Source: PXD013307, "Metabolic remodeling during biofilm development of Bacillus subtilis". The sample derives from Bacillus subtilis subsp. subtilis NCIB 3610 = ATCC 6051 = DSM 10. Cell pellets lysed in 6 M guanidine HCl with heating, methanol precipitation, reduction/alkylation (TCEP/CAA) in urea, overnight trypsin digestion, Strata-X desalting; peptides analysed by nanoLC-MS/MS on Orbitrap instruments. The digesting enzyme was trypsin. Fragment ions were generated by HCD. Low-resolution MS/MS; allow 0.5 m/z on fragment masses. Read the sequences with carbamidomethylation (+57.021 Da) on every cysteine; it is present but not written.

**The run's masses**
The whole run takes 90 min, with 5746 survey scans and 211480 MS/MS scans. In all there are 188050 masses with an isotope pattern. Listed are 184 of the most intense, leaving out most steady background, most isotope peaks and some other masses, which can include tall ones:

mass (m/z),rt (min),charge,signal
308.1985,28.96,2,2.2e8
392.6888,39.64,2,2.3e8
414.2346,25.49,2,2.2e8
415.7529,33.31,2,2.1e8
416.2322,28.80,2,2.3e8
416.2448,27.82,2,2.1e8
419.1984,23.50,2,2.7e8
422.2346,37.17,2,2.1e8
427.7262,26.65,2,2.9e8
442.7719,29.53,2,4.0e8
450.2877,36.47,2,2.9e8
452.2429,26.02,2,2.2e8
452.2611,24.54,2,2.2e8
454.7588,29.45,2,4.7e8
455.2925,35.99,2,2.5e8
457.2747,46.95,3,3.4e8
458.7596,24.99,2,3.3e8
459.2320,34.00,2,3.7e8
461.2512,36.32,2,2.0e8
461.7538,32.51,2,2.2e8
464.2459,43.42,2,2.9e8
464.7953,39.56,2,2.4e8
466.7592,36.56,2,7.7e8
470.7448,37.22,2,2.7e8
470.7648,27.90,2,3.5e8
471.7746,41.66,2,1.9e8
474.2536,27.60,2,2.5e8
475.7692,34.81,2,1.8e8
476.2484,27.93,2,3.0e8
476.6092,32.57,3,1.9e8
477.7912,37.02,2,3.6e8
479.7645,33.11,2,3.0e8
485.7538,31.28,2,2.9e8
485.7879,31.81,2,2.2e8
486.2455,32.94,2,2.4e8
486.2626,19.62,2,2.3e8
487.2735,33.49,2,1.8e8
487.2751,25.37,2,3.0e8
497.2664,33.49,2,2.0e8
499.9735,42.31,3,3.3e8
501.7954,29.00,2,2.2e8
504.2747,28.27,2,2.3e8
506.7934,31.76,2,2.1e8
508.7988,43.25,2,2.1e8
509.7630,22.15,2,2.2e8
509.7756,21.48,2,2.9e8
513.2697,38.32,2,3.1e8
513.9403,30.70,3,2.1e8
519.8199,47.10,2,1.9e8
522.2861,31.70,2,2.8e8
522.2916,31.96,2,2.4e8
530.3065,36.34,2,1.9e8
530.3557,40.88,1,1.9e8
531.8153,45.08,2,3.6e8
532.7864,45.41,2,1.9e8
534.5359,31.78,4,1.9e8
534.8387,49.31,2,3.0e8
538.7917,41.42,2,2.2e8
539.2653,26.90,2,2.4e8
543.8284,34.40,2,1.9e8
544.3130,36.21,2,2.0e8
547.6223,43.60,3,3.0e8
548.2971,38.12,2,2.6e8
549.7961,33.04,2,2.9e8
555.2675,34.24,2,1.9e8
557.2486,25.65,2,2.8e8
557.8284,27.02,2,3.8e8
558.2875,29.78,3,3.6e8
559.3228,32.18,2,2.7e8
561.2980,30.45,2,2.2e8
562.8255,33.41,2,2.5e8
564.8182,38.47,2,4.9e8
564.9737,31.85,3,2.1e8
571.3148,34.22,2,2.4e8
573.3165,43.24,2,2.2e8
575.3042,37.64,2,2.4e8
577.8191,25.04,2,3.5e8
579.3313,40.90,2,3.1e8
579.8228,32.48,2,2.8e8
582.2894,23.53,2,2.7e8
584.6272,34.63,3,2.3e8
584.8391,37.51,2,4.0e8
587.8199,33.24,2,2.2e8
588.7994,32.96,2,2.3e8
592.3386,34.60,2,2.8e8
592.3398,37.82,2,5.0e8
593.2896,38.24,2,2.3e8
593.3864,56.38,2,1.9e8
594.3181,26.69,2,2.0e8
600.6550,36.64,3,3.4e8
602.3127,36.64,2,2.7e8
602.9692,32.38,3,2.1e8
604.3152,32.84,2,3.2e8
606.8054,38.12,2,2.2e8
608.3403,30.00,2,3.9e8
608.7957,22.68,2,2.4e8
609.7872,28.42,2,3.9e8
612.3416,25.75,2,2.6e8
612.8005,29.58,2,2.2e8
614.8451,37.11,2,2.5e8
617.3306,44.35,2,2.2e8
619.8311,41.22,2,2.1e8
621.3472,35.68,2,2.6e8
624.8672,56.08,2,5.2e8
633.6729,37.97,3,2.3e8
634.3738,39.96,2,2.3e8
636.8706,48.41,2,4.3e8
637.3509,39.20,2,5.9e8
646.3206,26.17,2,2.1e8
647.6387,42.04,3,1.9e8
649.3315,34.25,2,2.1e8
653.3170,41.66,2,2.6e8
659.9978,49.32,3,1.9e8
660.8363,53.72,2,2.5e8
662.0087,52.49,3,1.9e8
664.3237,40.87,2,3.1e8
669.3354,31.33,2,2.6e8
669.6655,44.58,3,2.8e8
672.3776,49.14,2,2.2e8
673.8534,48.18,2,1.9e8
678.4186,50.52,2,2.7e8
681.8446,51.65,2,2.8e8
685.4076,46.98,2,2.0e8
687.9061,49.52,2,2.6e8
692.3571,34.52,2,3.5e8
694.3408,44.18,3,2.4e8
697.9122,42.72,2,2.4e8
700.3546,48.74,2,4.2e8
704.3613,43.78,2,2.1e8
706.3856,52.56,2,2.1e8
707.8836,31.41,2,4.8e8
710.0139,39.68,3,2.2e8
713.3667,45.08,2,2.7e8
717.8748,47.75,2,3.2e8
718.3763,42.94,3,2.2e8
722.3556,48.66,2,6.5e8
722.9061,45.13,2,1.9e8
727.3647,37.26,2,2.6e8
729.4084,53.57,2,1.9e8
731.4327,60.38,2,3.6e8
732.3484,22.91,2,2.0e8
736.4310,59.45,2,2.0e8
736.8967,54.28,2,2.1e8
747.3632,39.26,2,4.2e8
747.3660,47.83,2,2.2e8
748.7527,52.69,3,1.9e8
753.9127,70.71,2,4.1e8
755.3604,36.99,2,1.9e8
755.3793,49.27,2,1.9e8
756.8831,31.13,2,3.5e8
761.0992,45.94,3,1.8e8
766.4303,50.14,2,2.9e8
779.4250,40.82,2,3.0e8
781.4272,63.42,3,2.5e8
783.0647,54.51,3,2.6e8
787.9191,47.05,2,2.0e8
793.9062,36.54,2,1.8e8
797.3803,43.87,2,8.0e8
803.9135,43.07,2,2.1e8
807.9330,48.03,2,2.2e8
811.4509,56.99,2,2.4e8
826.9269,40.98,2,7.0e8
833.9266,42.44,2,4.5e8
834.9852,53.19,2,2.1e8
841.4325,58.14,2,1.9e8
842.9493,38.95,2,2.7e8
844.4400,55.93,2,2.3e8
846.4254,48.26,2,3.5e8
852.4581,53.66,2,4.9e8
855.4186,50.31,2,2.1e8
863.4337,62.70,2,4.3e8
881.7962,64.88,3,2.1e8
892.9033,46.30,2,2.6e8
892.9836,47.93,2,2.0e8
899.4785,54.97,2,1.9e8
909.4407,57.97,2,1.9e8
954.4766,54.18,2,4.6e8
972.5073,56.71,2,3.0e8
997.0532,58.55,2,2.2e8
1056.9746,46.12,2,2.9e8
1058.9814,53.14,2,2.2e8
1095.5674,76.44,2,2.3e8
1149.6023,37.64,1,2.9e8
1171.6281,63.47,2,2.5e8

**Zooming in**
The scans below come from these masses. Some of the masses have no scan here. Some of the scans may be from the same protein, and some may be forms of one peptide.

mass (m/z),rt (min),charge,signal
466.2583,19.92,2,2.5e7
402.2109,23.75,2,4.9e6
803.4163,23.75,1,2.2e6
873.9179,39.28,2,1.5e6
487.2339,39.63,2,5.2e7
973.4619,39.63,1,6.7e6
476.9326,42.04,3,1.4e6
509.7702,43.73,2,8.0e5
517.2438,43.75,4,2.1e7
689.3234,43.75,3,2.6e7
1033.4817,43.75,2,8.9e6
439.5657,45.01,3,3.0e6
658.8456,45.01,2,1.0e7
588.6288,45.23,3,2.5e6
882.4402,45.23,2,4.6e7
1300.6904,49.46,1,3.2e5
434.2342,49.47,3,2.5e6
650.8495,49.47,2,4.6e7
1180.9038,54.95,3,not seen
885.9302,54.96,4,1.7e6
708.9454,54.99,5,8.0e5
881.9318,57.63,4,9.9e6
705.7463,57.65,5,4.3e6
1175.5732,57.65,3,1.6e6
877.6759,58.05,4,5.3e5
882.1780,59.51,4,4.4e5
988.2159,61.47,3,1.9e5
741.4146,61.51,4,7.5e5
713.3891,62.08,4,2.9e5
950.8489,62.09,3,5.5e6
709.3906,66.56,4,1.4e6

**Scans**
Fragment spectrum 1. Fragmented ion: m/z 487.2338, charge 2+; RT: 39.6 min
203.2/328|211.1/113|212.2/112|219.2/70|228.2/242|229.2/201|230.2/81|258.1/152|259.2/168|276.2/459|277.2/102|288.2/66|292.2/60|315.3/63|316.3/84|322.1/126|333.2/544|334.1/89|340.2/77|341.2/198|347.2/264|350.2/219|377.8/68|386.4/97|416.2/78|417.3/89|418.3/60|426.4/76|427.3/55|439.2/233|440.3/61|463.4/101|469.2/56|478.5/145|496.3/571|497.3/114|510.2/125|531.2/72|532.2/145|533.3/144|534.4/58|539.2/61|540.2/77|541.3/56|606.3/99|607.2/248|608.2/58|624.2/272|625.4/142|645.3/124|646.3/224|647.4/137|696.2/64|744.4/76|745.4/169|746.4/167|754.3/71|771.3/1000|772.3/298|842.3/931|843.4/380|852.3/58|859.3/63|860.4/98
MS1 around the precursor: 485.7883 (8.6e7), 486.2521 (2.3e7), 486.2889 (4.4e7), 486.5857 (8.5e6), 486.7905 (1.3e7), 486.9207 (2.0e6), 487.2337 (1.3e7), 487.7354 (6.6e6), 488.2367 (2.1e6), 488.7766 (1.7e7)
Fragment ions:
y2: 333.2
y3: 496.3
y5: 771.3
y5(2+): 386.4
y6: 842.3
b2: 203.2
b3: 350.2
y2-H2O: 315.3
y5-NH3: 754.3
a3: 322.1
y4 or b5-NH3: 624.2
prec-H2O(2+): 478.5
y3 iso1: 497.3
y5 iso1: 772.3
y6 iso1: 843.4
Possible sequences: {"MAFQYWK": "99%"}
Protein: L-Lysine--8-amino-7-oxononanoate transaminase (bioK, P53555)

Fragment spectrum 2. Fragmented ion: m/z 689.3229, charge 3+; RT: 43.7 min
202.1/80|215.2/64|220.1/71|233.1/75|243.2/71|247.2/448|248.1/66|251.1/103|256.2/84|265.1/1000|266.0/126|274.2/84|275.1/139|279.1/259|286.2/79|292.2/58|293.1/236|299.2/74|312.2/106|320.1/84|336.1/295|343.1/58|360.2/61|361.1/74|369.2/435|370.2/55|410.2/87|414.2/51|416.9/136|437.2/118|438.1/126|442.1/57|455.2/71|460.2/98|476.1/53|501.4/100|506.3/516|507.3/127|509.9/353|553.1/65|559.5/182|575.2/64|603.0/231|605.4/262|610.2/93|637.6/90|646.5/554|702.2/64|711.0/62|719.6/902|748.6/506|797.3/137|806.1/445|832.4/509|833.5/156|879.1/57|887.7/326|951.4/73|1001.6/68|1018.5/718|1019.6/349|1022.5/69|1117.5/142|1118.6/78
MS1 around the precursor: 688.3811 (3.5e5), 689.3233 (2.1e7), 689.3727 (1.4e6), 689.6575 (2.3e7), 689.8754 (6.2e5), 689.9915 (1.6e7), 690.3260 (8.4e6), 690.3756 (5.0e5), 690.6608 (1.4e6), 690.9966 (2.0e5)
Fragment ions:
y2: 312.2
y3: 369.2
y4: 506.3
y5: 605.4
y6(2+): 360.2
y7: 832.4
y7(2+): 416.9
y8: 1018.5
y8(2+): 509.9
y9: 1117.5
y9(2+): 559.5
y10(2+): 603.0
y11(2+): 646.5
y12(2+): 719.6
y13(2+): 748.6
y14(2+): 806.1
y15(2+): 887.7
b2: 293.1
y8-NH3: 1001.6
y12-H2O(2+): 711.0
b2-H2O: 275.1
b3-H2O: 438.1
b4-H2O: 553.1
b5-H2O: 610.2
a2: 265.1
y3 iso1: 370.2
y4 iso1: 507.3
y7 iso1: 833.5
y8 iso1: 1019.6
y9 iso1: 1118.6
Possible sequences: {"EYYDGFSSVWLNVHGHR": "99%"}
Protein: L-Lysine--8-amino-7-oxononanoate transaminase (bioK, P53555)

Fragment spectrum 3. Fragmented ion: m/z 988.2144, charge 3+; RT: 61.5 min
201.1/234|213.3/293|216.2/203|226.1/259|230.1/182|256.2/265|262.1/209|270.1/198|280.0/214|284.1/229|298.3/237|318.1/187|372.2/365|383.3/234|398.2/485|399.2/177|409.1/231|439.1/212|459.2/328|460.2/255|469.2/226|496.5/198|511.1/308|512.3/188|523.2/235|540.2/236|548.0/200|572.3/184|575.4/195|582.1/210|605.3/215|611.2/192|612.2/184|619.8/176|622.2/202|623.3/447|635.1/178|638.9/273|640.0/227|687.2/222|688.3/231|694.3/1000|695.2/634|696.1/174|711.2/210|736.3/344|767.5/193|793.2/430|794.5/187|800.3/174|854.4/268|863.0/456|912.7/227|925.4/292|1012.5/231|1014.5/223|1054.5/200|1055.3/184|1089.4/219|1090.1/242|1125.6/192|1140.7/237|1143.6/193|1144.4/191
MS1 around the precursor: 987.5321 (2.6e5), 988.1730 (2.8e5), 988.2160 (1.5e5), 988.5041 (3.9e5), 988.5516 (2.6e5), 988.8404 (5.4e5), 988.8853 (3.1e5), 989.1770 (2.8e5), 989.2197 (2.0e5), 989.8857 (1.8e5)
Fragment ions:
y3: 372.2
y4: 459.2
y4(2+): 230.1
y5: 572.3
y6: 687.2
y7: 800.3
y9: 1014.5
y10: 1143.6
y16(2+): 863.0
y17(2+): 912.7
b4: 409.1
b6: 623.3
b7: 736.3
b8: 793.2
b12(2+): 619.8
y10-H2O: 1125.6
b6-H2O: 605.3
Possible sequences: {"IAHSTLLGMTNVPATQLAETLIDISPKK": "90%"}
Protein: L-Lysine--8-amino-7-oxononanoate transaminase (bioK, P53555)

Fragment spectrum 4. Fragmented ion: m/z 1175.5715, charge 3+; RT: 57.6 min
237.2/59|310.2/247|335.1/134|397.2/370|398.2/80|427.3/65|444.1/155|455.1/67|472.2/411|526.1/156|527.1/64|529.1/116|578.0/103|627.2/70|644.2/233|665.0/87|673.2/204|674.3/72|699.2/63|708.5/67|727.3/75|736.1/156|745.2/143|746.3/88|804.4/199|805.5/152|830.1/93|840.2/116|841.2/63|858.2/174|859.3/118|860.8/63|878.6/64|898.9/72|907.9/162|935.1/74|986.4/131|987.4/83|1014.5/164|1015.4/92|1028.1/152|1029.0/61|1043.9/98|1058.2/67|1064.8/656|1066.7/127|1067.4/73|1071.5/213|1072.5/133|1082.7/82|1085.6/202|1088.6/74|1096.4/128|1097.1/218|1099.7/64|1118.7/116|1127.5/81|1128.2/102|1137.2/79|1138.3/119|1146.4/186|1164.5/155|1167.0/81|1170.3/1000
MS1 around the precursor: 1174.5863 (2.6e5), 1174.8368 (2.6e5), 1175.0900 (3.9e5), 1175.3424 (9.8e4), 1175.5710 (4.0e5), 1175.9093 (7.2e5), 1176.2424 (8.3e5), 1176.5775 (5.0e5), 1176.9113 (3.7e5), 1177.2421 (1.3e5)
Fragment ions:
y2: 310.2
y3: 397.2
y4: 526.1
y5: 673.2
y6: 804.4
y8: 1014.5
y9: 1071.5
y12(2+): 736.1
y19(2+): 1127.5
b3: 335.1
b4: 472.2
b5: 529.1
b6: 644.2
b7: 745.2
b8: 858.2
b10: 986.4
b11: 1085.6
b14(2+): 665.0
b15(2+): 708.5
b20(2+): 1028.1
b21(2+): 1096.4
b22(2+): 1146.4
b26(3+): 907.9
b4-NH3: 455.1
b6-NH3: 627.2
b11-H2O: 1067.4
b22-H2O(2+): 1137.2
y30(3+) or y19-H2O(2+): 1118.7
y3 iso1: 398.2
y4 iso1: 527.1
y5 iso1: 674.3
b7 iso1: 746.3
b8 iso1: 859.3
b10 iso1: 987.4
y8 iso1: 1015.4
y9 iso1: 1072.5
Possible sequences: {"NGYHGDTIGAVSVGSIELFHHVYGPLMFESYK": "99%"}
Protein: L-Lysine--8-amino-7-oxononanoate transaminase (bioK, P53555)

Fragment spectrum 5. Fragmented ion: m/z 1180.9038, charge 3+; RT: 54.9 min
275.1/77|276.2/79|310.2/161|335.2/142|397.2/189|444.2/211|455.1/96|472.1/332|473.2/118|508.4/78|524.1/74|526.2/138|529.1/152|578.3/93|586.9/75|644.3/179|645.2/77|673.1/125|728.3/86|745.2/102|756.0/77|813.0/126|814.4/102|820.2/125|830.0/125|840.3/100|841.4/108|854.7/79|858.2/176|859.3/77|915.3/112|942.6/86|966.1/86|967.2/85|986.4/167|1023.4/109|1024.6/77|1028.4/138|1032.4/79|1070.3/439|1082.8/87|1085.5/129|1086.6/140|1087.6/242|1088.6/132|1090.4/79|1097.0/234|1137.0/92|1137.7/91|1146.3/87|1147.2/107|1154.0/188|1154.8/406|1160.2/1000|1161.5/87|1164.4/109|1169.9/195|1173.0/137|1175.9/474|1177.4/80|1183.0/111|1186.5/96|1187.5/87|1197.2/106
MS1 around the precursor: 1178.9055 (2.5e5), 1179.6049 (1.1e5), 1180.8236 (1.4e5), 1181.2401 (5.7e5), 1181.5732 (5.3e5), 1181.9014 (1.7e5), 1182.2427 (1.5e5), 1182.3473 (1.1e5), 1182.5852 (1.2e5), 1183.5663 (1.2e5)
Compared with scan 4, this peptide measures about 16.00 Da heavier. Recurring here: that scan's b8, b10, b11, b20(2+), b22(2+), y2, y3 and y4. Shifted by that mass: scan 4's y6 to 820.2.
Fragment ions:
y2: 310.2
y3: 397.2
y4: 526.2
y6: 820.2
y15(2+): 942.6
b3: 335.2
b4: 472.1
b5: 529.1
b6: 644.3
b7: 745.2
b8: 858.2
b9: 915.3
b10: 986.4
b11: 1085.5
b12(2+): 586.9
b20(2+): 1028.4
b21(2+): 1097.0
b22(2+): 1146.3
y9-NH3: 1070.3
b4-NH3: 455.1
b7-NH3: 728.3
b8-H2O: 840.3
b8-NH3: 841.4
b16-H2O(2+): 756.0
a4: 444.2
y9 or b21-H2O(2+): 1087.6
b4 iso1: 473.2
b6 iso1: 645.2
b8 iso1: 859.3
Possible sequences: {"NGYHGDTIGAVSVGSIELFHHVYGPLM[+15.9949]FESYK": "99%"}
Protein: L-Lysine--8-amino-7-oxononanoate transaminase (bioK, P53555)

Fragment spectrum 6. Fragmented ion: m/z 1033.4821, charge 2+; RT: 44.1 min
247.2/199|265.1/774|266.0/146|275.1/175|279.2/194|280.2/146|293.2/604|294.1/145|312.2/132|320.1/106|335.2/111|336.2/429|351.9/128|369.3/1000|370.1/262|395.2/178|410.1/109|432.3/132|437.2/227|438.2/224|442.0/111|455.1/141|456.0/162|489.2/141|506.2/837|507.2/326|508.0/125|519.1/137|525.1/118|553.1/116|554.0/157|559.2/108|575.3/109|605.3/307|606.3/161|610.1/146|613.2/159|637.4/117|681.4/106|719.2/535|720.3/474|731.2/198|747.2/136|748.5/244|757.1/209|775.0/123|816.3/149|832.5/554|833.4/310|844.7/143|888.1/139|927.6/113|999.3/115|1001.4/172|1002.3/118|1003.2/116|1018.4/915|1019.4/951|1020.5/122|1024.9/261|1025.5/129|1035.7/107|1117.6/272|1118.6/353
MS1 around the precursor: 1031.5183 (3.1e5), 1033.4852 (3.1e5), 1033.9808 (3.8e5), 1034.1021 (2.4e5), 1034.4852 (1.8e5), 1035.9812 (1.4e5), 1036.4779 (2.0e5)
The same neutral mass as scan 2, in a different charge state and at about the same time. The peaks in common include that scan's y2, y3, y4, y5, y7, y8, y9 and y13(2+).
Fragment ions:
y2: 312.2
y3: 369.3
y4: 506.2
y5: 605.3
y6: 719.2
y7: 832.5
y8: 1018.4
y9: 1117.6
y13(2+): 748.5
b2: 293.2
b3: 456.0
y4-NH3: 489.2
y8-NH3: 1001.4
b2-H2O: 275.1
b4-H2O: 553.1
b5-H2O: 610.1
a2: 265.1
a6: 747.2
y3 iso1: 370.1
y4 iso1: 507.2
y5 iso1: 606.3
y7 iso1: 833.4
y8-NH3 iso1: 1002.3
Possible sequences: {"EYYDGFSSVWLNVHGHR": "99%"}
Protein: L-Lysine--8-amino-7-oxononanoate transaminase (bioK, P53555)

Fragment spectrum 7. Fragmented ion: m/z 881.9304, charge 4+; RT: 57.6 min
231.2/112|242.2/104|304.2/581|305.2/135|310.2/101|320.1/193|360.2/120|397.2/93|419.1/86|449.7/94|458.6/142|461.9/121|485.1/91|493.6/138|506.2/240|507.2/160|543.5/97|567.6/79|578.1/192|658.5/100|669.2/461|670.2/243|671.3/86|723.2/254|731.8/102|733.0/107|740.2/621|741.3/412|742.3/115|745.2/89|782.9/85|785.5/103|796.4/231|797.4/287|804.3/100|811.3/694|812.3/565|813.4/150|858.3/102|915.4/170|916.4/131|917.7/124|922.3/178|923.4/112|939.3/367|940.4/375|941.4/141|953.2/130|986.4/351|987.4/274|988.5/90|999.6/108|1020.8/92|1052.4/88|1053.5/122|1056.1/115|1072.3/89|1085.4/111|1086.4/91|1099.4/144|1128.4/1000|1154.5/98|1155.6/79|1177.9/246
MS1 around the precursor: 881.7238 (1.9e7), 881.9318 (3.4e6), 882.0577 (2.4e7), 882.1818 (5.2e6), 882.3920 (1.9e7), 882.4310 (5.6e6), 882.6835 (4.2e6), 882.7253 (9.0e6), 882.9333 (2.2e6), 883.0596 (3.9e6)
The same neutral mass as scan 4, at another charge and at about the same time. Shared peaks include scan 4's b7, b8, b10, b11, y2, y3 and y6.
Fragment ions:
y2: 310.2
y3: 397.2
y6: 804.3
y18(2+): 1099.4
b7: 745.2
b8: 858.3
b9: 915.4
b10: 986.4
b11: 1085.4
b11(2+): 543.5
y9-H2O: 1053.5
b12-H2O: 1154.5
b10 iso1: 987.4
b11 iso1: 1086.4
b12-H2O iso1: 1155.6
Possible sequences: {"NGYHGDTIGAVSVGSIELFHHVYGPLMFESYK": "90%"}
Protein: L-Lysine--8-amino-7-oxononanoate transaminase (bioK, P53555)

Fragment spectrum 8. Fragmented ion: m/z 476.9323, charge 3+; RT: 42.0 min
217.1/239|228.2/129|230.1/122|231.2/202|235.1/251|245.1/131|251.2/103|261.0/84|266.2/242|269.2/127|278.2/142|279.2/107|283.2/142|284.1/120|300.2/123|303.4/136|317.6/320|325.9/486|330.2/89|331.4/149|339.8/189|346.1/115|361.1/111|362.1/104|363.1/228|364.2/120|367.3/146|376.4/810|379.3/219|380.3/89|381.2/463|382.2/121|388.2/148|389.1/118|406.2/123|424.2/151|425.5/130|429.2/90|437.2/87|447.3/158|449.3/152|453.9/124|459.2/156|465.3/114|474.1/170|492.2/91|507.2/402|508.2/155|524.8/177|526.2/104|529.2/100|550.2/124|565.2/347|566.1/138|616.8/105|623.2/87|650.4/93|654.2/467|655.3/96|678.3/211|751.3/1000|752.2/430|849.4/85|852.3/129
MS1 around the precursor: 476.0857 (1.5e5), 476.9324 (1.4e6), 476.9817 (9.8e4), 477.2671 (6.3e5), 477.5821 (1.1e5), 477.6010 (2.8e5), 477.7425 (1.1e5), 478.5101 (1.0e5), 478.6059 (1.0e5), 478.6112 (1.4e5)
Fragment ions:
y2: 278.2
y3: 406.2
y4: 507.2
y5: 654.2
y6: 751.3
y6(2+): 376.4
b4: 565.2
b4(2+): 283.2
b5: 678.3
b5(2+): 339.8
y2-NH3: 261.0
b3-H2O: 361.1
b6-H2O(2+) or b3: 379.3
b6(2+) or y3-H2O: 388.2
y4 iso1: 508.2
b4 iso1: 566.1
y5 iso1: 655.3
y6 iso1: 752.2
Possible sequences: {"KHLWLPFTQMK": "99%"}
Protein: L-Lysine--8-amino-7-oxononanoate transaminase (bioK, P53555)

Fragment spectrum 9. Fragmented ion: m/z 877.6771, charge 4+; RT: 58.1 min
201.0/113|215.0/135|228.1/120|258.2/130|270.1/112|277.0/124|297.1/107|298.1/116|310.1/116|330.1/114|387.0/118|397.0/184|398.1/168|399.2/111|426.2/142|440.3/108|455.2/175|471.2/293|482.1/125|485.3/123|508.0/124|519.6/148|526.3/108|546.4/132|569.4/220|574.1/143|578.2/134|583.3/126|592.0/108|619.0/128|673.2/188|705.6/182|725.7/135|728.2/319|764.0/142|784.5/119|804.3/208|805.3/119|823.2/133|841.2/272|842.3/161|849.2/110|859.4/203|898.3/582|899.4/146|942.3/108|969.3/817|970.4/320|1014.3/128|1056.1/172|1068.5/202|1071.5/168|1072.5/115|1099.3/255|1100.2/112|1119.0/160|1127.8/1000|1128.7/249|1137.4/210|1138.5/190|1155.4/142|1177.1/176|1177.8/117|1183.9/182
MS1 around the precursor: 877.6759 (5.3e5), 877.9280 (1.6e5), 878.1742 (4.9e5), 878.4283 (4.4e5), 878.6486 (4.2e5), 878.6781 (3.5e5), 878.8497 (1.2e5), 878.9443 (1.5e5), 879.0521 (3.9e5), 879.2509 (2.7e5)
Compared with scan 7, this peptide measures about 17.01 Da lighter. Recurring here: that scan's y2, y3, y6 and y18(2+). Shifted by that mass: that scan's b7 to 728.2, b8 to 841.2, b9 to 898.3, b10 to 969.3, b11 to 1068.5.
Fragment ions:
y2: 310.1
y3: 397.0
y4: 526.3
y5: 673.2
y6: 804.3
y8: 1014.3
y9: 1071.5
y18(2+): 1099.3
y19(2+): 1127.8
y20(2+): 1177.1
b4: 455.2
b4(2+): 228.1
b7: 728.2
b8: 841.2
b9: 898.3
b10: 969.3
b10(2+): 485.3
b11: 1068.5
b12: 1155.4
b12(2+): 578.2
b8-H2O: 823.2
b22(2+) or b12-H2O: 1137.4
y6 iso1: 805.3
b8 iso1: 842.3
b9 iso1: 899.4
b10 iso1: 970.4
y9 iso1: 1072.5
Possible sequences: {"N[-17.0265]GYHGDTIGAVSVGSIELFHHVYGPLMFESYK": "70%"}
Protein: L-Lysine--8-amino-7-oxononanoate transaminase (bioK, P53555), if the peptide is right

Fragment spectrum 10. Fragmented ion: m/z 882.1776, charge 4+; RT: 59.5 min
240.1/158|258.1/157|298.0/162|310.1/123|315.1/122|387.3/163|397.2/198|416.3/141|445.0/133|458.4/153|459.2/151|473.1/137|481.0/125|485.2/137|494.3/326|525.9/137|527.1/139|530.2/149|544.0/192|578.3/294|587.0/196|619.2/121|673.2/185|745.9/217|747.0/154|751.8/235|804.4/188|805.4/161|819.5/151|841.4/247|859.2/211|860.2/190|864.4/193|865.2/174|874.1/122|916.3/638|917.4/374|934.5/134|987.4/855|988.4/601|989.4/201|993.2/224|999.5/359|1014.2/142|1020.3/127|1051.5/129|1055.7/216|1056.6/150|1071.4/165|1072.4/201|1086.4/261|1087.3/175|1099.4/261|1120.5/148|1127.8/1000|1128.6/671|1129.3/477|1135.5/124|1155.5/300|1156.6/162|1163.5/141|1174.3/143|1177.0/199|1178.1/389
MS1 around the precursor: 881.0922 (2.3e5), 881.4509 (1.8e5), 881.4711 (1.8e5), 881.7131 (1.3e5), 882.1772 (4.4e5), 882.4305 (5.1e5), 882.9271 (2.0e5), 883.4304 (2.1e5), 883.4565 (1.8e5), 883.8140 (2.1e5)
Compared with scan 4, the neutral mass is about 0.99 Da heavier. Recurring here: that scan's y2, y3, y5, y6, y9 and y19(2+).
Fragment ions:
y2: 310.1
y3: 397.2
y5: 673.2
y6: 804.4
y7: 917.4
y9: 1071.4
y15(2+): 934.5
y17(2+): 1055.7
y19(2+): 1127.8
y20(2+): 1177.0
b4: 473.1
b5: 530.2
b8: 859.2
b9: 916.3
b10: 987.4
b10(2+): 494.3
b11: 1086.4
b12-H2O: 1155.5
b10 iso1: 988.4
b11 iso1: 1087.3
b12-H2O iso1: 1156.6
Possible sequences: {"N[+0.9840]GYHGDTIGAVSVGSIELFHHVYGPLMFESYK": "90%"}
Protein: L-Lysine--8-amino-7-oxononanoate transaminase (bioK, P53555)

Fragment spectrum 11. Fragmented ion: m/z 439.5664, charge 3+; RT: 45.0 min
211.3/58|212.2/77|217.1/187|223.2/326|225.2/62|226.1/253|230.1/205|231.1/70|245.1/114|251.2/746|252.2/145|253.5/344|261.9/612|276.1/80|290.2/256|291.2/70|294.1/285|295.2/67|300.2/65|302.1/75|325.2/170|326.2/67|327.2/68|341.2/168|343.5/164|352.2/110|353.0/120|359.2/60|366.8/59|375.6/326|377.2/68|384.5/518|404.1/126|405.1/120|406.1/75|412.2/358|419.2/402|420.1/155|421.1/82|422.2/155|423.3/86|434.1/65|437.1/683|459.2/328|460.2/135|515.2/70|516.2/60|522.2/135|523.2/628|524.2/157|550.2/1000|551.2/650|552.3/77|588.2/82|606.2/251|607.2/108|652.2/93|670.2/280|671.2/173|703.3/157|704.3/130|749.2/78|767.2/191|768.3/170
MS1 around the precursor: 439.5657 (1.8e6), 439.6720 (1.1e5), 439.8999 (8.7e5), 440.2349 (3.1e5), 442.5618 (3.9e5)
Fragment ions:
y2: 294.1
y3: 422.2
y4: 523.2
y5: 670.2
y6: 767.2
y6(2+): 384.5
b2: 251.2
b3: 437.1
b4: 550.2
y3-H2O: 404.1
b3-H2O: 419.2
a2: 223.2
b3-H2O iso1: 420.1
y4 iso1: 524.2
Possible sequences: {"HLWLPFTQM[+15.9949]K": "99%"}
Protein: L-Lysine--8-amino-7-oxononanoate transaminase (bioK, P53555)

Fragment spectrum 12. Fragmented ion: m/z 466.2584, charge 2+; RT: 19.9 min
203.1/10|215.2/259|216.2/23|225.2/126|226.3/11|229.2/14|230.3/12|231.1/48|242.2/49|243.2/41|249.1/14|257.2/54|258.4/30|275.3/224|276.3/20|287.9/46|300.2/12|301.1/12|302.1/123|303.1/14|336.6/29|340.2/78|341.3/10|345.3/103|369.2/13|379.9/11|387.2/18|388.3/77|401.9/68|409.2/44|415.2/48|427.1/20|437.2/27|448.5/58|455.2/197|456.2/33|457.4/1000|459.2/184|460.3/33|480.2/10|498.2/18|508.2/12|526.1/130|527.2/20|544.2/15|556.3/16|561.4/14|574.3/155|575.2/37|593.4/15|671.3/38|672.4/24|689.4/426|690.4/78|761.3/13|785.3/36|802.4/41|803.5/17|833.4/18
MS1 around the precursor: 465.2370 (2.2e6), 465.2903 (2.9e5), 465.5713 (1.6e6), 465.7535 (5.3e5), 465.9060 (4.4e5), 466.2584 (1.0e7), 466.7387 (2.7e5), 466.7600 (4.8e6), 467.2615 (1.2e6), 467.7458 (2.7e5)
Fragment ions:
y2: 275.3
y3: 388.3
y4: 459.2
y5: 574.3
y5(2+): 287.9
y6: 689.4
y6(2+): 345.3
y7: 802.4
y7(2+): 401.9
b7: 785.3
y2-H2O: 257.2
y6-H2O: 671.3
b2-H2O: 225.2
b3-H2O: 340.2
b4-H2O: 455.2
b5-H2O: 526.1
a2: 215.2
prec-H2O(2+): 457.4
b4-H2O iso1: 456.2
y4 iso1: 460.3
b5-H2O iso1: 527.2
y5 iso1: 575.2
y6 iso1: 690.4
y7 iso1: 803.5
Possible sequences: {"ELDDAIKK": "99%"}
Protein: L-Lysine--8-amino-7-oxononanoate transaminase (bioK, P53555)

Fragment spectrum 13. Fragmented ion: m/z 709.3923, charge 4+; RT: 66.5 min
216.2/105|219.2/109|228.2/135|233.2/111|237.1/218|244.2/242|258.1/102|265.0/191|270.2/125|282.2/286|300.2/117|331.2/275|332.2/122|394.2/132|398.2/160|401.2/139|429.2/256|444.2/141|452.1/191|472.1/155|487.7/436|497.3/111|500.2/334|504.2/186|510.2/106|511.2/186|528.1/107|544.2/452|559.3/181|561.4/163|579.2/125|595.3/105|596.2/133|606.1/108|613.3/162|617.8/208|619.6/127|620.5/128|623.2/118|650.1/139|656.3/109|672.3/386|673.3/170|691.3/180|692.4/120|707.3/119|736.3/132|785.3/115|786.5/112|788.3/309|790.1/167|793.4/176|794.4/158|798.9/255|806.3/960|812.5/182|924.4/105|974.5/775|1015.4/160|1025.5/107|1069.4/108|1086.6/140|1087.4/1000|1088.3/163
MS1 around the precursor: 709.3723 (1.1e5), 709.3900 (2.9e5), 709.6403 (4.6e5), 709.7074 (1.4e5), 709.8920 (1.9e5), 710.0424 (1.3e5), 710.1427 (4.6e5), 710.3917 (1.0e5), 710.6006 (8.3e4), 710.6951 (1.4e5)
Against scan 3, the neutral mass is about 128.08 Da lighter. Shared peaks include that scan's b6, b7 and b8. Shifted by that mass: that scan's y3 to 244.2 (y2 here), y4 to 331.2 (y3 here), y5 to 444.2 (y4 here), y6 to 559.3 (y5 here), y7 to 672.3 (y6 here).
Fragment ions:
y2: 244.2
y3: 331.2
y4: 444.2
y5: 559.3
y6: 672.3
y7: 785.3
y9: 1015.4
y10: 1086.6
y10(2+): 544.2
y15(2+): 798.9
b5: 510.2
b6: 623.2
b7: 736.3
b8: 793.4
b9: 924.4
b10 or b20(2+): 1025.5
y6 iso1: 673.3
Possible sequences: {"IAHSTLLGMTNVPATQLAETLIDISPK": "99%"}
Protein: L-Lysine--8-amino-7-oxononanoate transaminase (bioK, P53555)

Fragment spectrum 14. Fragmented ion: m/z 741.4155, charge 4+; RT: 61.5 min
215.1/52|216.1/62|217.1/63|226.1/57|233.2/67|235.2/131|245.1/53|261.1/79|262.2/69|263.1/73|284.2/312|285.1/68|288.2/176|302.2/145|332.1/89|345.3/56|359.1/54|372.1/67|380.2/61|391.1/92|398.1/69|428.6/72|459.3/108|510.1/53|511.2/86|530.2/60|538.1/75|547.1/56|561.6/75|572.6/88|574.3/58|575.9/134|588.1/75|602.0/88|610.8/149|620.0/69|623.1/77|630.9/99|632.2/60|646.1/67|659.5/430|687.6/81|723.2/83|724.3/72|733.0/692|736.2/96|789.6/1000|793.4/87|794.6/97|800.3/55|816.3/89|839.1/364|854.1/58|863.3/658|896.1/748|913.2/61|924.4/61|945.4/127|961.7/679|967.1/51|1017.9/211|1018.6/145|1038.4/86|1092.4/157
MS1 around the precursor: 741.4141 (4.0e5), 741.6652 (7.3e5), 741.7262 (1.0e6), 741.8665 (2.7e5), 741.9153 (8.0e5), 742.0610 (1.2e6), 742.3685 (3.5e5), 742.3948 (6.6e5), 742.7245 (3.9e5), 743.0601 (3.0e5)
Same neutral mass as scan 3, at another charge and at about the same time. Shared peaks include that scan's b6, b8, b12(2+), y3, y4, y7 and y16(2+).
Fragment ions:
y3: 372.1
y4: 459.3
y7: 800.3
y16(2+): 863.3
y16(3+): 575.9
b5: 510.1
b6: 623.1
b8: 793.4
b9: 924.4
b12(2+): 620.0
b4-H2O: 391.1
y10(2+) or y5: 572.6
Possible sequences: {"IAHSTLLGMTNVPATQLAETLIDISPKK": "90%"}
Protein: L-Lysine--8-amino-7-oxononanoate transaminase (bioK, P53555)

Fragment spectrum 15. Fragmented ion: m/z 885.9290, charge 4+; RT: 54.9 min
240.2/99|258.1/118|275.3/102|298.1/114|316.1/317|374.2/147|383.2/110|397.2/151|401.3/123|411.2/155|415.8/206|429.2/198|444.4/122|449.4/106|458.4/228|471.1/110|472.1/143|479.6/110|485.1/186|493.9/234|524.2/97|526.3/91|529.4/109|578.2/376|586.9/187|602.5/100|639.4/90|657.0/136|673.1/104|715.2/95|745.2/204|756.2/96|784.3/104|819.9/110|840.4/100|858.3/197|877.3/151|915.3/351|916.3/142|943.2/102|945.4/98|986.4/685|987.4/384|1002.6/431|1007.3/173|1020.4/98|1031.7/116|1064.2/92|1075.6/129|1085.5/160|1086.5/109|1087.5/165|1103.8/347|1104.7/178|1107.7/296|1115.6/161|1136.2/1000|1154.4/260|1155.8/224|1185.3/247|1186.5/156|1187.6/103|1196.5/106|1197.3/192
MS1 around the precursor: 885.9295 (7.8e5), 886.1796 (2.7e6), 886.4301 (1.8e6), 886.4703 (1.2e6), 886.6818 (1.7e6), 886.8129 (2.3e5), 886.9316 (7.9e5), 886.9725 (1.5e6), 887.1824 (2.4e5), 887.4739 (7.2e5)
The same neutral mass as scan 5, at another charge and at about the same time. The peaks in common include scan 5's b7, b8, b9, b10, b11, b12(2+), y3 and y4.
Fragment ions:
y3: 397.2
y4: 526.3
y5: 673.1
y9: 1087.5
y20(2+): 1185.3
b4: 472.1
b7: 745.2
b8: 858.3
b9: 915.3
b9(2+): 458.4
b10: 986.4
b10(2+): 493.9
b11: 1085.5
b12(2+): 586.9
b12-H2O: 1154.4
b10 iso1: 987.4
b11 iso1: 1086.5
Possible sequences: {"NGYHGDTIGAVSVGSIELFHHVYGPLM[+15.9949]FESYK": "90%"}
Protein: L-Lysine--8-amino-7-oxononanoate transaminase (bioK, P53555)

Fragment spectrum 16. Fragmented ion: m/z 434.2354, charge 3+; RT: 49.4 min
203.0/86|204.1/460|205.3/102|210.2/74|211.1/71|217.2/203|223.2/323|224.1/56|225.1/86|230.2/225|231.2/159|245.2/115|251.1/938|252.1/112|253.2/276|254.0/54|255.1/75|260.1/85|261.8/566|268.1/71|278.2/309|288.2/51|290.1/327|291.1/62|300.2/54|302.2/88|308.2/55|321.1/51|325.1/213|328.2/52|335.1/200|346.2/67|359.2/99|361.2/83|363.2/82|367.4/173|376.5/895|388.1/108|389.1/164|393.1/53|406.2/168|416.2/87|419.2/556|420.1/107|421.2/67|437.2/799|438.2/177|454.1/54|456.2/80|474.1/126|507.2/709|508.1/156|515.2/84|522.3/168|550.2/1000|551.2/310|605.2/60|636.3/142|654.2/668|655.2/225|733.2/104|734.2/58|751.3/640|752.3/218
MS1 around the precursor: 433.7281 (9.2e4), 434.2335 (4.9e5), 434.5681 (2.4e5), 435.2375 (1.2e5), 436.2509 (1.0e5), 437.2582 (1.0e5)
Against scan 11, this peptide measures about 15.99 Da lighter. Shared peaks include that scan's b2, b3 and b4. Moved by the same mass: that scan's y2 to 278.2, y3 to 406.2, y4 to 507.2, y5 to 654.2, y6 to 751.3.
Fragment ions:
y2: 278.2
y3: 406.2
y4: 507.2
y5: 654.2
y6: 751.3
y6(2+): 376.5
b2: 251.1
b3: 437.2
b4: 550.2
y2-H2O: 260.1
y3-H2O: 388.1
b3-H2O: 419.2
a2: 223.2
b3-H2O iso1: 420.1
b3 iso1: 438.2
y4 iso1: 508.1
b4 iso1: 551.2
y5 iso1: 655.2
y6 iso1: 752.3
Possible sequences: {"HLWLPFTQMK": "99%"}
Protein: L-Lysine--8-amino-7-oxononanoate transaminase (bioK, P53555)

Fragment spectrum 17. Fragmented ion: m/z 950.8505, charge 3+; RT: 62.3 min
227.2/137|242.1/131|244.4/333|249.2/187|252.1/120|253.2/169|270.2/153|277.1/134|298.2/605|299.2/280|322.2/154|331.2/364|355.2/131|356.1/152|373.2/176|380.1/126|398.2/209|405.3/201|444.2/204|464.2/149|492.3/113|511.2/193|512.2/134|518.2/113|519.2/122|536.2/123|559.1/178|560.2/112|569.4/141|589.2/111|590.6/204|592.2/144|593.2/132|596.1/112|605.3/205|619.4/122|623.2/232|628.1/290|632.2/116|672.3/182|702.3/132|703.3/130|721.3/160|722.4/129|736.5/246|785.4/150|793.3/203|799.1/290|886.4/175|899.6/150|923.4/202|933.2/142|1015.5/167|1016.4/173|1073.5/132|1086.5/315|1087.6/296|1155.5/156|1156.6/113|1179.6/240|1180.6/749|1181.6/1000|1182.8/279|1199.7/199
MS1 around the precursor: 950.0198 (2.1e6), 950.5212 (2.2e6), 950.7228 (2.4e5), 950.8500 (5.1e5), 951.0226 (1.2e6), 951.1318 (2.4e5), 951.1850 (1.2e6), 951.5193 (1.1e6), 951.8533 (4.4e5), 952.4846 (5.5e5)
Compared with scan 13, the neutral mass is about 15.99 Da heavier. The peaks in common include scan 13's y3, y4, y5, y6, y7, y9, y10 and y15(2+).
Fragment ions:
y2: 244.4
y3: 331.2
y4: 444.2
y5: 559.1
y6: 672.3
y7: 785.4
y8: 886.4
y9: 1015.5
y10: 1086.5
y11: 1199.7
y15(2+): 799.1
b3: 322.2
b6: 623.2
b7: 736.5
b8: 793.3
b11: 1155.5
y11-H2O: 1181.6
b5-H2O: 492.3
b6-H2O: 605.3
b11 iso1: 1156.6
Possible sequences: {"IAHSTLLGM[+15.9949]TNVPATQLAETLIDISPK": "99%"}
Protein: L-Lysine--8-amino-7-oxononanoate transaminase (bioK, P53555)

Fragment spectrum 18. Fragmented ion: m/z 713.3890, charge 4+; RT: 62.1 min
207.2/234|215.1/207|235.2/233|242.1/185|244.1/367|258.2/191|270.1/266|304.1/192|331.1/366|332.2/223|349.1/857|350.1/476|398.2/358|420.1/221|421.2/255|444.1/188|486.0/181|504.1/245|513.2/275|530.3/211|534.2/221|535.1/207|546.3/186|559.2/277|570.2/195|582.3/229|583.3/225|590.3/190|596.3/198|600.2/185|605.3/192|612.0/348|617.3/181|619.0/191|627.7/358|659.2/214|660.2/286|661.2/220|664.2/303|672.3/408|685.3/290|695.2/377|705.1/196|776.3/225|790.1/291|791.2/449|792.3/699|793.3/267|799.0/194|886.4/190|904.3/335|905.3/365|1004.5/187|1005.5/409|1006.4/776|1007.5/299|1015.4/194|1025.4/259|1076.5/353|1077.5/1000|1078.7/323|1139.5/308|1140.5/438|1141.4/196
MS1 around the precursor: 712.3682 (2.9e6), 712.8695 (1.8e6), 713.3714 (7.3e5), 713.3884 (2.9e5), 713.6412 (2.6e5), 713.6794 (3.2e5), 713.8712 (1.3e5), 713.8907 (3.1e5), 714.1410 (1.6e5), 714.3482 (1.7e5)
Same neutral mass as scan 17, in a different charge state and at about the same time. The peaks in common include that scan's y2, y3, y4, y5, y6, y8, y9 and y15(2+).
Fragment ions:
y2: 244.1
y3: 331.1
y4: 444.1
y5: 559.2
y6: 672.3
y8: 886.4
y9: 1015.4
y15(2+): 799.0
y17(2+): 905.3
b12(2+): 627.7
b3-H2O: 304.1
b6-H2O: 605.3
Possible sequences: {"IAHSTLLGM[+15.9949]TNVPATQLAETLIDISPK": "90%"}
Protein: L-Lysine--8-amino-7-oxononanoate transaminase (bioK, P53555)

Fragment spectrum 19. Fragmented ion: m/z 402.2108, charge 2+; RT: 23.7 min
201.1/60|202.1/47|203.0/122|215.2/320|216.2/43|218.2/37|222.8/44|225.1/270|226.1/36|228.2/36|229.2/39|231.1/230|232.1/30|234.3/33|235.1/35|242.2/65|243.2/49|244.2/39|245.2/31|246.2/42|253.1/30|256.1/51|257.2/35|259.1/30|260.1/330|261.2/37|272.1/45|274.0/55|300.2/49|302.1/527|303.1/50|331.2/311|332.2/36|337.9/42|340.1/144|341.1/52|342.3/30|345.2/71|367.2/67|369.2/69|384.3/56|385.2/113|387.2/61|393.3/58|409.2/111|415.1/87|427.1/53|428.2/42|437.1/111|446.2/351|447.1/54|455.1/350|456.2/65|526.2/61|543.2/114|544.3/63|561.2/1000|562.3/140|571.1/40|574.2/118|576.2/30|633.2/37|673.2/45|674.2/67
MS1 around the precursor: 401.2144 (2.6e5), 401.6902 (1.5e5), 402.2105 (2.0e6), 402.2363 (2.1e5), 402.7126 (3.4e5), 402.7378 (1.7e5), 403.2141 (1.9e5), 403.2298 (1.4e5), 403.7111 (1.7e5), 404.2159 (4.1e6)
Compared with scan 12, this peptide measures about 128.10 Da lighter. Shifted by that mass: that scan's y3 to 260.1 (y2 here), y4 to 331.2 (y3 here), y5 to 446.2 (y4 here), y6 to 561.2 (y5 here), y7 to 674.2 (y6 here).
Fragment ions:
y2: 260.1
y3: 331.2
y4: 446.2
y5: 561.2
y6: 674.2
y5-H2O: 543.2
b2-H2O: 225.1
b3-H2O: 340.1
b4-H2O: 455.1
b5-H2O: 526.2
a2: 215.2
y4 iso1: 447.1
b4-H2O iso1: 456.2
y5 iso1: 562.3
Possible sequences: {"ELDDAIK": "90%"}
Protein: L-Lysine--8-amino-7-oxononanoate transaminase (bioK, P53555)

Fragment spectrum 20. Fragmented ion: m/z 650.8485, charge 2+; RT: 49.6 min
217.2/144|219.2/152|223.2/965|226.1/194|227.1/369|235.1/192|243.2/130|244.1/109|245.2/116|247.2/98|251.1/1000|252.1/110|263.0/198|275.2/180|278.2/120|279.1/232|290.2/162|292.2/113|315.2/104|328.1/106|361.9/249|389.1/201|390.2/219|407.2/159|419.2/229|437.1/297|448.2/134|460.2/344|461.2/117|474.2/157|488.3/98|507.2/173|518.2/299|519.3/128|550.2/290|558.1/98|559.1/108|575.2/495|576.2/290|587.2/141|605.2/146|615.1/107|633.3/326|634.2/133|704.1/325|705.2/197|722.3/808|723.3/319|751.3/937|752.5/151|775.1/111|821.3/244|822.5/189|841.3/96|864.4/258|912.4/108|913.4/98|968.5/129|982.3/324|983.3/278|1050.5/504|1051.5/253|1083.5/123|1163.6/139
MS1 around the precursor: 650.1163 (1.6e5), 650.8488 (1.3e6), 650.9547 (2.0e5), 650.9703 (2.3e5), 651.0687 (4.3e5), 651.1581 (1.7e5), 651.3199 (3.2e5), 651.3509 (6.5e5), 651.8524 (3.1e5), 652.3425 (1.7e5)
The same neutral mass as scan 16, at another charge and at about the same time. Shared peaks include that scan's b2, b3, b4, y2, y4 and y6.
Fragment ions:
y2: 278.2
y4: 507.2
y6: 751.3
y7: 864.4
y8: 1050.5
y9: 1163.6
b2: 251.1
b3: 437.1
b4: 550.2
y3-NH3: 389.1
b3-H2O: 419.2
a2: 223.2
y6 iso1: 752.5
y8 iso1: 1051.5
Possible sequences: {"HLWLPFTQMK": "99%"}
Protein: L-Lysine--8-amino-7-oxononanoate transaminase (bioK, P53555)

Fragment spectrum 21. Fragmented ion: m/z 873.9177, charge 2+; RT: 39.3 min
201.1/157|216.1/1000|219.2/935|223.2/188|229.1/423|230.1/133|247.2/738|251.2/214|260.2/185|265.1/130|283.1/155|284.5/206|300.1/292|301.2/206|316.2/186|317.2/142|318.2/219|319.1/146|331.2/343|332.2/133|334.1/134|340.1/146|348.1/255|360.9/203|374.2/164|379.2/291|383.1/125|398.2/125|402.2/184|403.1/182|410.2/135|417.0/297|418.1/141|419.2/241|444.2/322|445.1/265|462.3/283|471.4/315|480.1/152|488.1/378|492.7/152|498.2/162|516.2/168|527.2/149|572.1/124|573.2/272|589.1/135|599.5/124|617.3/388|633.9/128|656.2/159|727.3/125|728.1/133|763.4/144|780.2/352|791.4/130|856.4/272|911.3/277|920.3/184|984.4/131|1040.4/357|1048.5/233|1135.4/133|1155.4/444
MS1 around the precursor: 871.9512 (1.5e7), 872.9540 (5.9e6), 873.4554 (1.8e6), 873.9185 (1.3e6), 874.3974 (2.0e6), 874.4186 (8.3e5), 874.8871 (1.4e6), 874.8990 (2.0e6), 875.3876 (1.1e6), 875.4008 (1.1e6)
Fragment ions:
y2: 260.2
y3: 331.2
y4: 444.2
y5: 573.2
y7: 791.4
y8: 920.3
y10: 1048.5
y11: 1135.4
b2: 247.2
b3: 410.2
b2-H2O: 229.1
a2: 219.2
Possible sequences: {"VFYSDSGAEAM[+15.9949]EIALK": "99%"}
Protein: L-Lysine--8-amino-7-oxononanoate transaminase (bioK, P53555)

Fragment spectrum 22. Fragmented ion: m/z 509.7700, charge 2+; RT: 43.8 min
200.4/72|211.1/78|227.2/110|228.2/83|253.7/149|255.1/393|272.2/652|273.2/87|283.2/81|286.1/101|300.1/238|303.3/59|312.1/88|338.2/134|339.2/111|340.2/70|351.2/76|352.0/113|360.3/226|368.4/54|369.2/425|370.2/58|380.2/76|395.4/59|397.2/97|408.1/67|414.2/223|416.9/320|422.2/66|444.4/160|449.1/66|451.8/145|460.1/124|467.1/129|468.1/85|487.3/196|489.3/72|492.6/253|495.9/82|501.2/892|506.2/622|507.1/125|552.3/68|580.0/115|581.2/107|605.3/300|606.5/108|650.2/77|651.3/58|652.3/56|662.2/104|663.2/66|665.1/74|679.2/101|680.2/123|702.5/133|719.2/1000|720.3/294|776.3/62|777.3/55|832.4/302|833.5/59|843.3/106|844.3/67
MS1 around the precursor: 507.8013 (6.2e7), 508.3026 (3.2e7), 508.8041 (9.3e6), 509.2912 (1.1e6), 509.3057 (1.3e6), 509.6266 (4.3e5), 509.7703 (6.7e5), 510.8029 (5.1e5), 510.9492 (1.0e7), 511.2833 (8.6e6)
Relative to scan 2, the neutral mass is about 1047.42 Da lighter. The two peak together, so the shorter may have broken off the longer in the ion source. The peaks in common include that scan's y2, y3, y4, y5, y6(2+), y7 and y7(2+).
Fragment ions:
y2: 312.1
y3: 369.2
y4: 506.2
y4(2+): 253.7
y5: 605.3
y6: 719.2
y6(2+): 360.3
y7: 832.4
y7(2+): 416.9
b2: 300.1
b3: 414.2
b5: 650.2
y3-H2O: 351.2
y4-NH3: 489.3
b3-NH3: 397.2
a2: 272.2
prec-H2O(2+): 501.2
y3 iso1: 370.2
y4 iso1: 507.1
y6 iso1: 720.3
y7 iso1: 833.5
Possible sequences: {"WLNVHGHR": "99%"}
Protein: L-Lysine--8-amino-7-oxononanoate transaminase (bioK, P53555)

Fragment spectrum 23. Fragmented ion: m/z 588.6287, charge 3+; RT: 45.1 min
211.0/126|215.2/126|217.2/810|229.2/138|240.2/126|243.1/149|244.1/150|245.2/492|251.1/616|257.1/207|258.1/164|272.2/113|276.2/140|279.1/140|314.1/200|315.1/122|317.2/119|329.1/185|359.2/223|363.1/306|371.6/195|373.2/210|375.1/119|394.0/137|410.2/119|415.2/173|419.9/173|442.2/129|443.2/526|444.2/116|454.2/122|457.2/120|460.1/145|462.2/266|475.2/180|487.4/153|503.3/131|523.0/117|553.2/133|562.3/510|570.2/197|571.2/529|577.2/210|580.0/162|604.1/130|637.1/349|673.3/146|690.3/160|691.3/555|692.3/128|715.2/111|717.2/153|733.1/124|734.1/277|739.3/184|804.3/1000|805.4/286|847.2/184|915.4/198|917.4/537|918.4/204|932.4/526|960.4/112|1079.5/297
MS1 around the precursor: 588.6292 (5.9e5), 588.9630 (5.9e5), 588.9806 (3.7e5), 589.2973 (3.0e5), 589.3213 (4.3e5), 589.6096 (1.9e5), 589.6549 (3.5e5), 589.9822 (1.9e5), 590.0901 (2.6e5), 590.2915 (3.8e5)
Fragment ions:
y3: 317.2
y5: 475.2
y6: 562.3
y7: 691.3
y8: 804.3
y9: 917.4
b2: 279.1
b3: 394.0
b4: 523.0
b5: 637.1
b6: 734.1
b7: 847.2
b8: 960.4
y2-NH3: 243.1
y5-H2O: 457.2
b13-H2O(2+): 715.2
a2: 251.1
y7 iso1: 692.3
y8 iso1: 805.4
y9 iso1: 918.4
Possible sequences: {"DYDENPLIIESGTGIK": "99%"}
Protein: L-Lysine--8-amino-7-oxononanoate transaminase (bioK, P53555)

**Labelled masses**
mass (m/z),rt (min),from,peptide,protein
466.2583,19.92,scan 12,ELDDAIKK,bioK
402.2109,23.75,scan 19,ELDDAIK,bioK
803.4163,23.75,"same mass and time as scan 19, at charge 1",ELDDAIK,bioK
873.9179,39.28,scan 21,VFYSDSGAEAM[+15.9949]EIALK,bioK
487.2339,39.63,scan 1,MAFQYWK,bioK
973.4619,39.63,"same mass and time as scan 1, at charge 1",MAFQYWK,bioK
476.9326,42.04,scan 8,KHLWLPFTQMK,bioK
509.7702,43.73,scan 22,WLNVHGHR,bioK
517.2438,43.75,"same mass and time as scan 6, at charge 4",EYYDGFSSVWLNVHGHR,bioK
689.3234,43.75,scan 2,EYYDGFSSVWLNVHGHR,bioK
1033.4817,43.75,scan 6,EYYDGFSSVWLNVHGHR,bioK
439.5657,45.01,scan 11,HLWLPFTQM[+15.9949]K,bioK
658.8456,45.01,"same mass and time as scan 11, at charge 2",HLWLPFTQM[+15.9949]K,bioK
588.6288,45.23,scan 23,DYDENPLIIESGTGIK,bioK
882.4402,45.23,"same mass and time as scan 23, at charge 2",DYDENPLIIESGTGIK,bioK
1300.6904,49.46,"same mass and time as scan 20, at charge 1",HLWLPFTQMK,bioK
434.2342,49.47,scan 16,HLWLPFTQMK,bioK
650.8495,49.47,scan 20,HLWLPFTQMK,bioK
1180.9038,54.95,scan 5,NGYHGDTIGAVSVGSIELFHHVYGPLM[+15.9949]FESYK,bioK
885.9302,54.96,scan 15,NGYHGDTIGAVSVGSIELFHHVYGPLM[+15.9949]FESYK,bioK
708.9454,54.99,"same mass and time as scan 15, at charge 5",NGYHGDTIGAVSVGSIELFHHVYGPLM[+15.9949]FESYK,bioK
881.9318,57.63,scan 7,NGYHGDTIGAVSVGSIELFHHVYGPLMFESYK,bioK
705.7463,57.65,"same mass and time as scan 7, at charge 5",NGYHGDTIGAVSVGSIELFHHVYGPLMFESYK,bioK
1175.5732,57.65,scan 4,NGYHGDTIGAVSVGSIELFHHVYGPLMFESYK,bioK
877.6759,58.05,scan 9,N[-17.0265]GYHGDTIGAVSVGSIELFHHVYGPLMFESYK (uncertain),"bioK, if the peptide is right"
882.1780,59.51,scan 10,N[+0.9840]GYHGDTIGAVSVGSIELFHHVYGPLMFESYK,bioK
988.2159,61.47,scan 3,IAHSTLLGMTNVPATQLAETLIDISPKK,bioK
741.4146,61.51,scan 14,IAHSTLLGMTNVPATQLAETLIDISPKK,bioK
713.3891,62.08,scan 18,IAHSTLLGM[+15.9949]TNVPATQLAETLIDISPK,bioK
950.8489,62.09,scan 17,IAHSTLLGM[+15.9949]TNVPATQLAETLIDISPK,bioK
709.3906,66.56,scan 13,IAHSTLLGMTNVPATQLAETLIDISPK,bioK

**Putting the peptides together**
- Scans 1, 2, 3, 4, 5, 6, 7, 8, 10, 11, 12, 13, 14, 15, 16, 17, 18, 19, 20, 21, 22 and 23: 12 peptides of L-Lysine--8-amino-7-oxononanoate transaminase (bioK, P53555). These scans cover residues 11-37, 45-61, 64-71, 76-103, 107-129 and 144-175 of its 448 residues. Scan 9 may belong here too.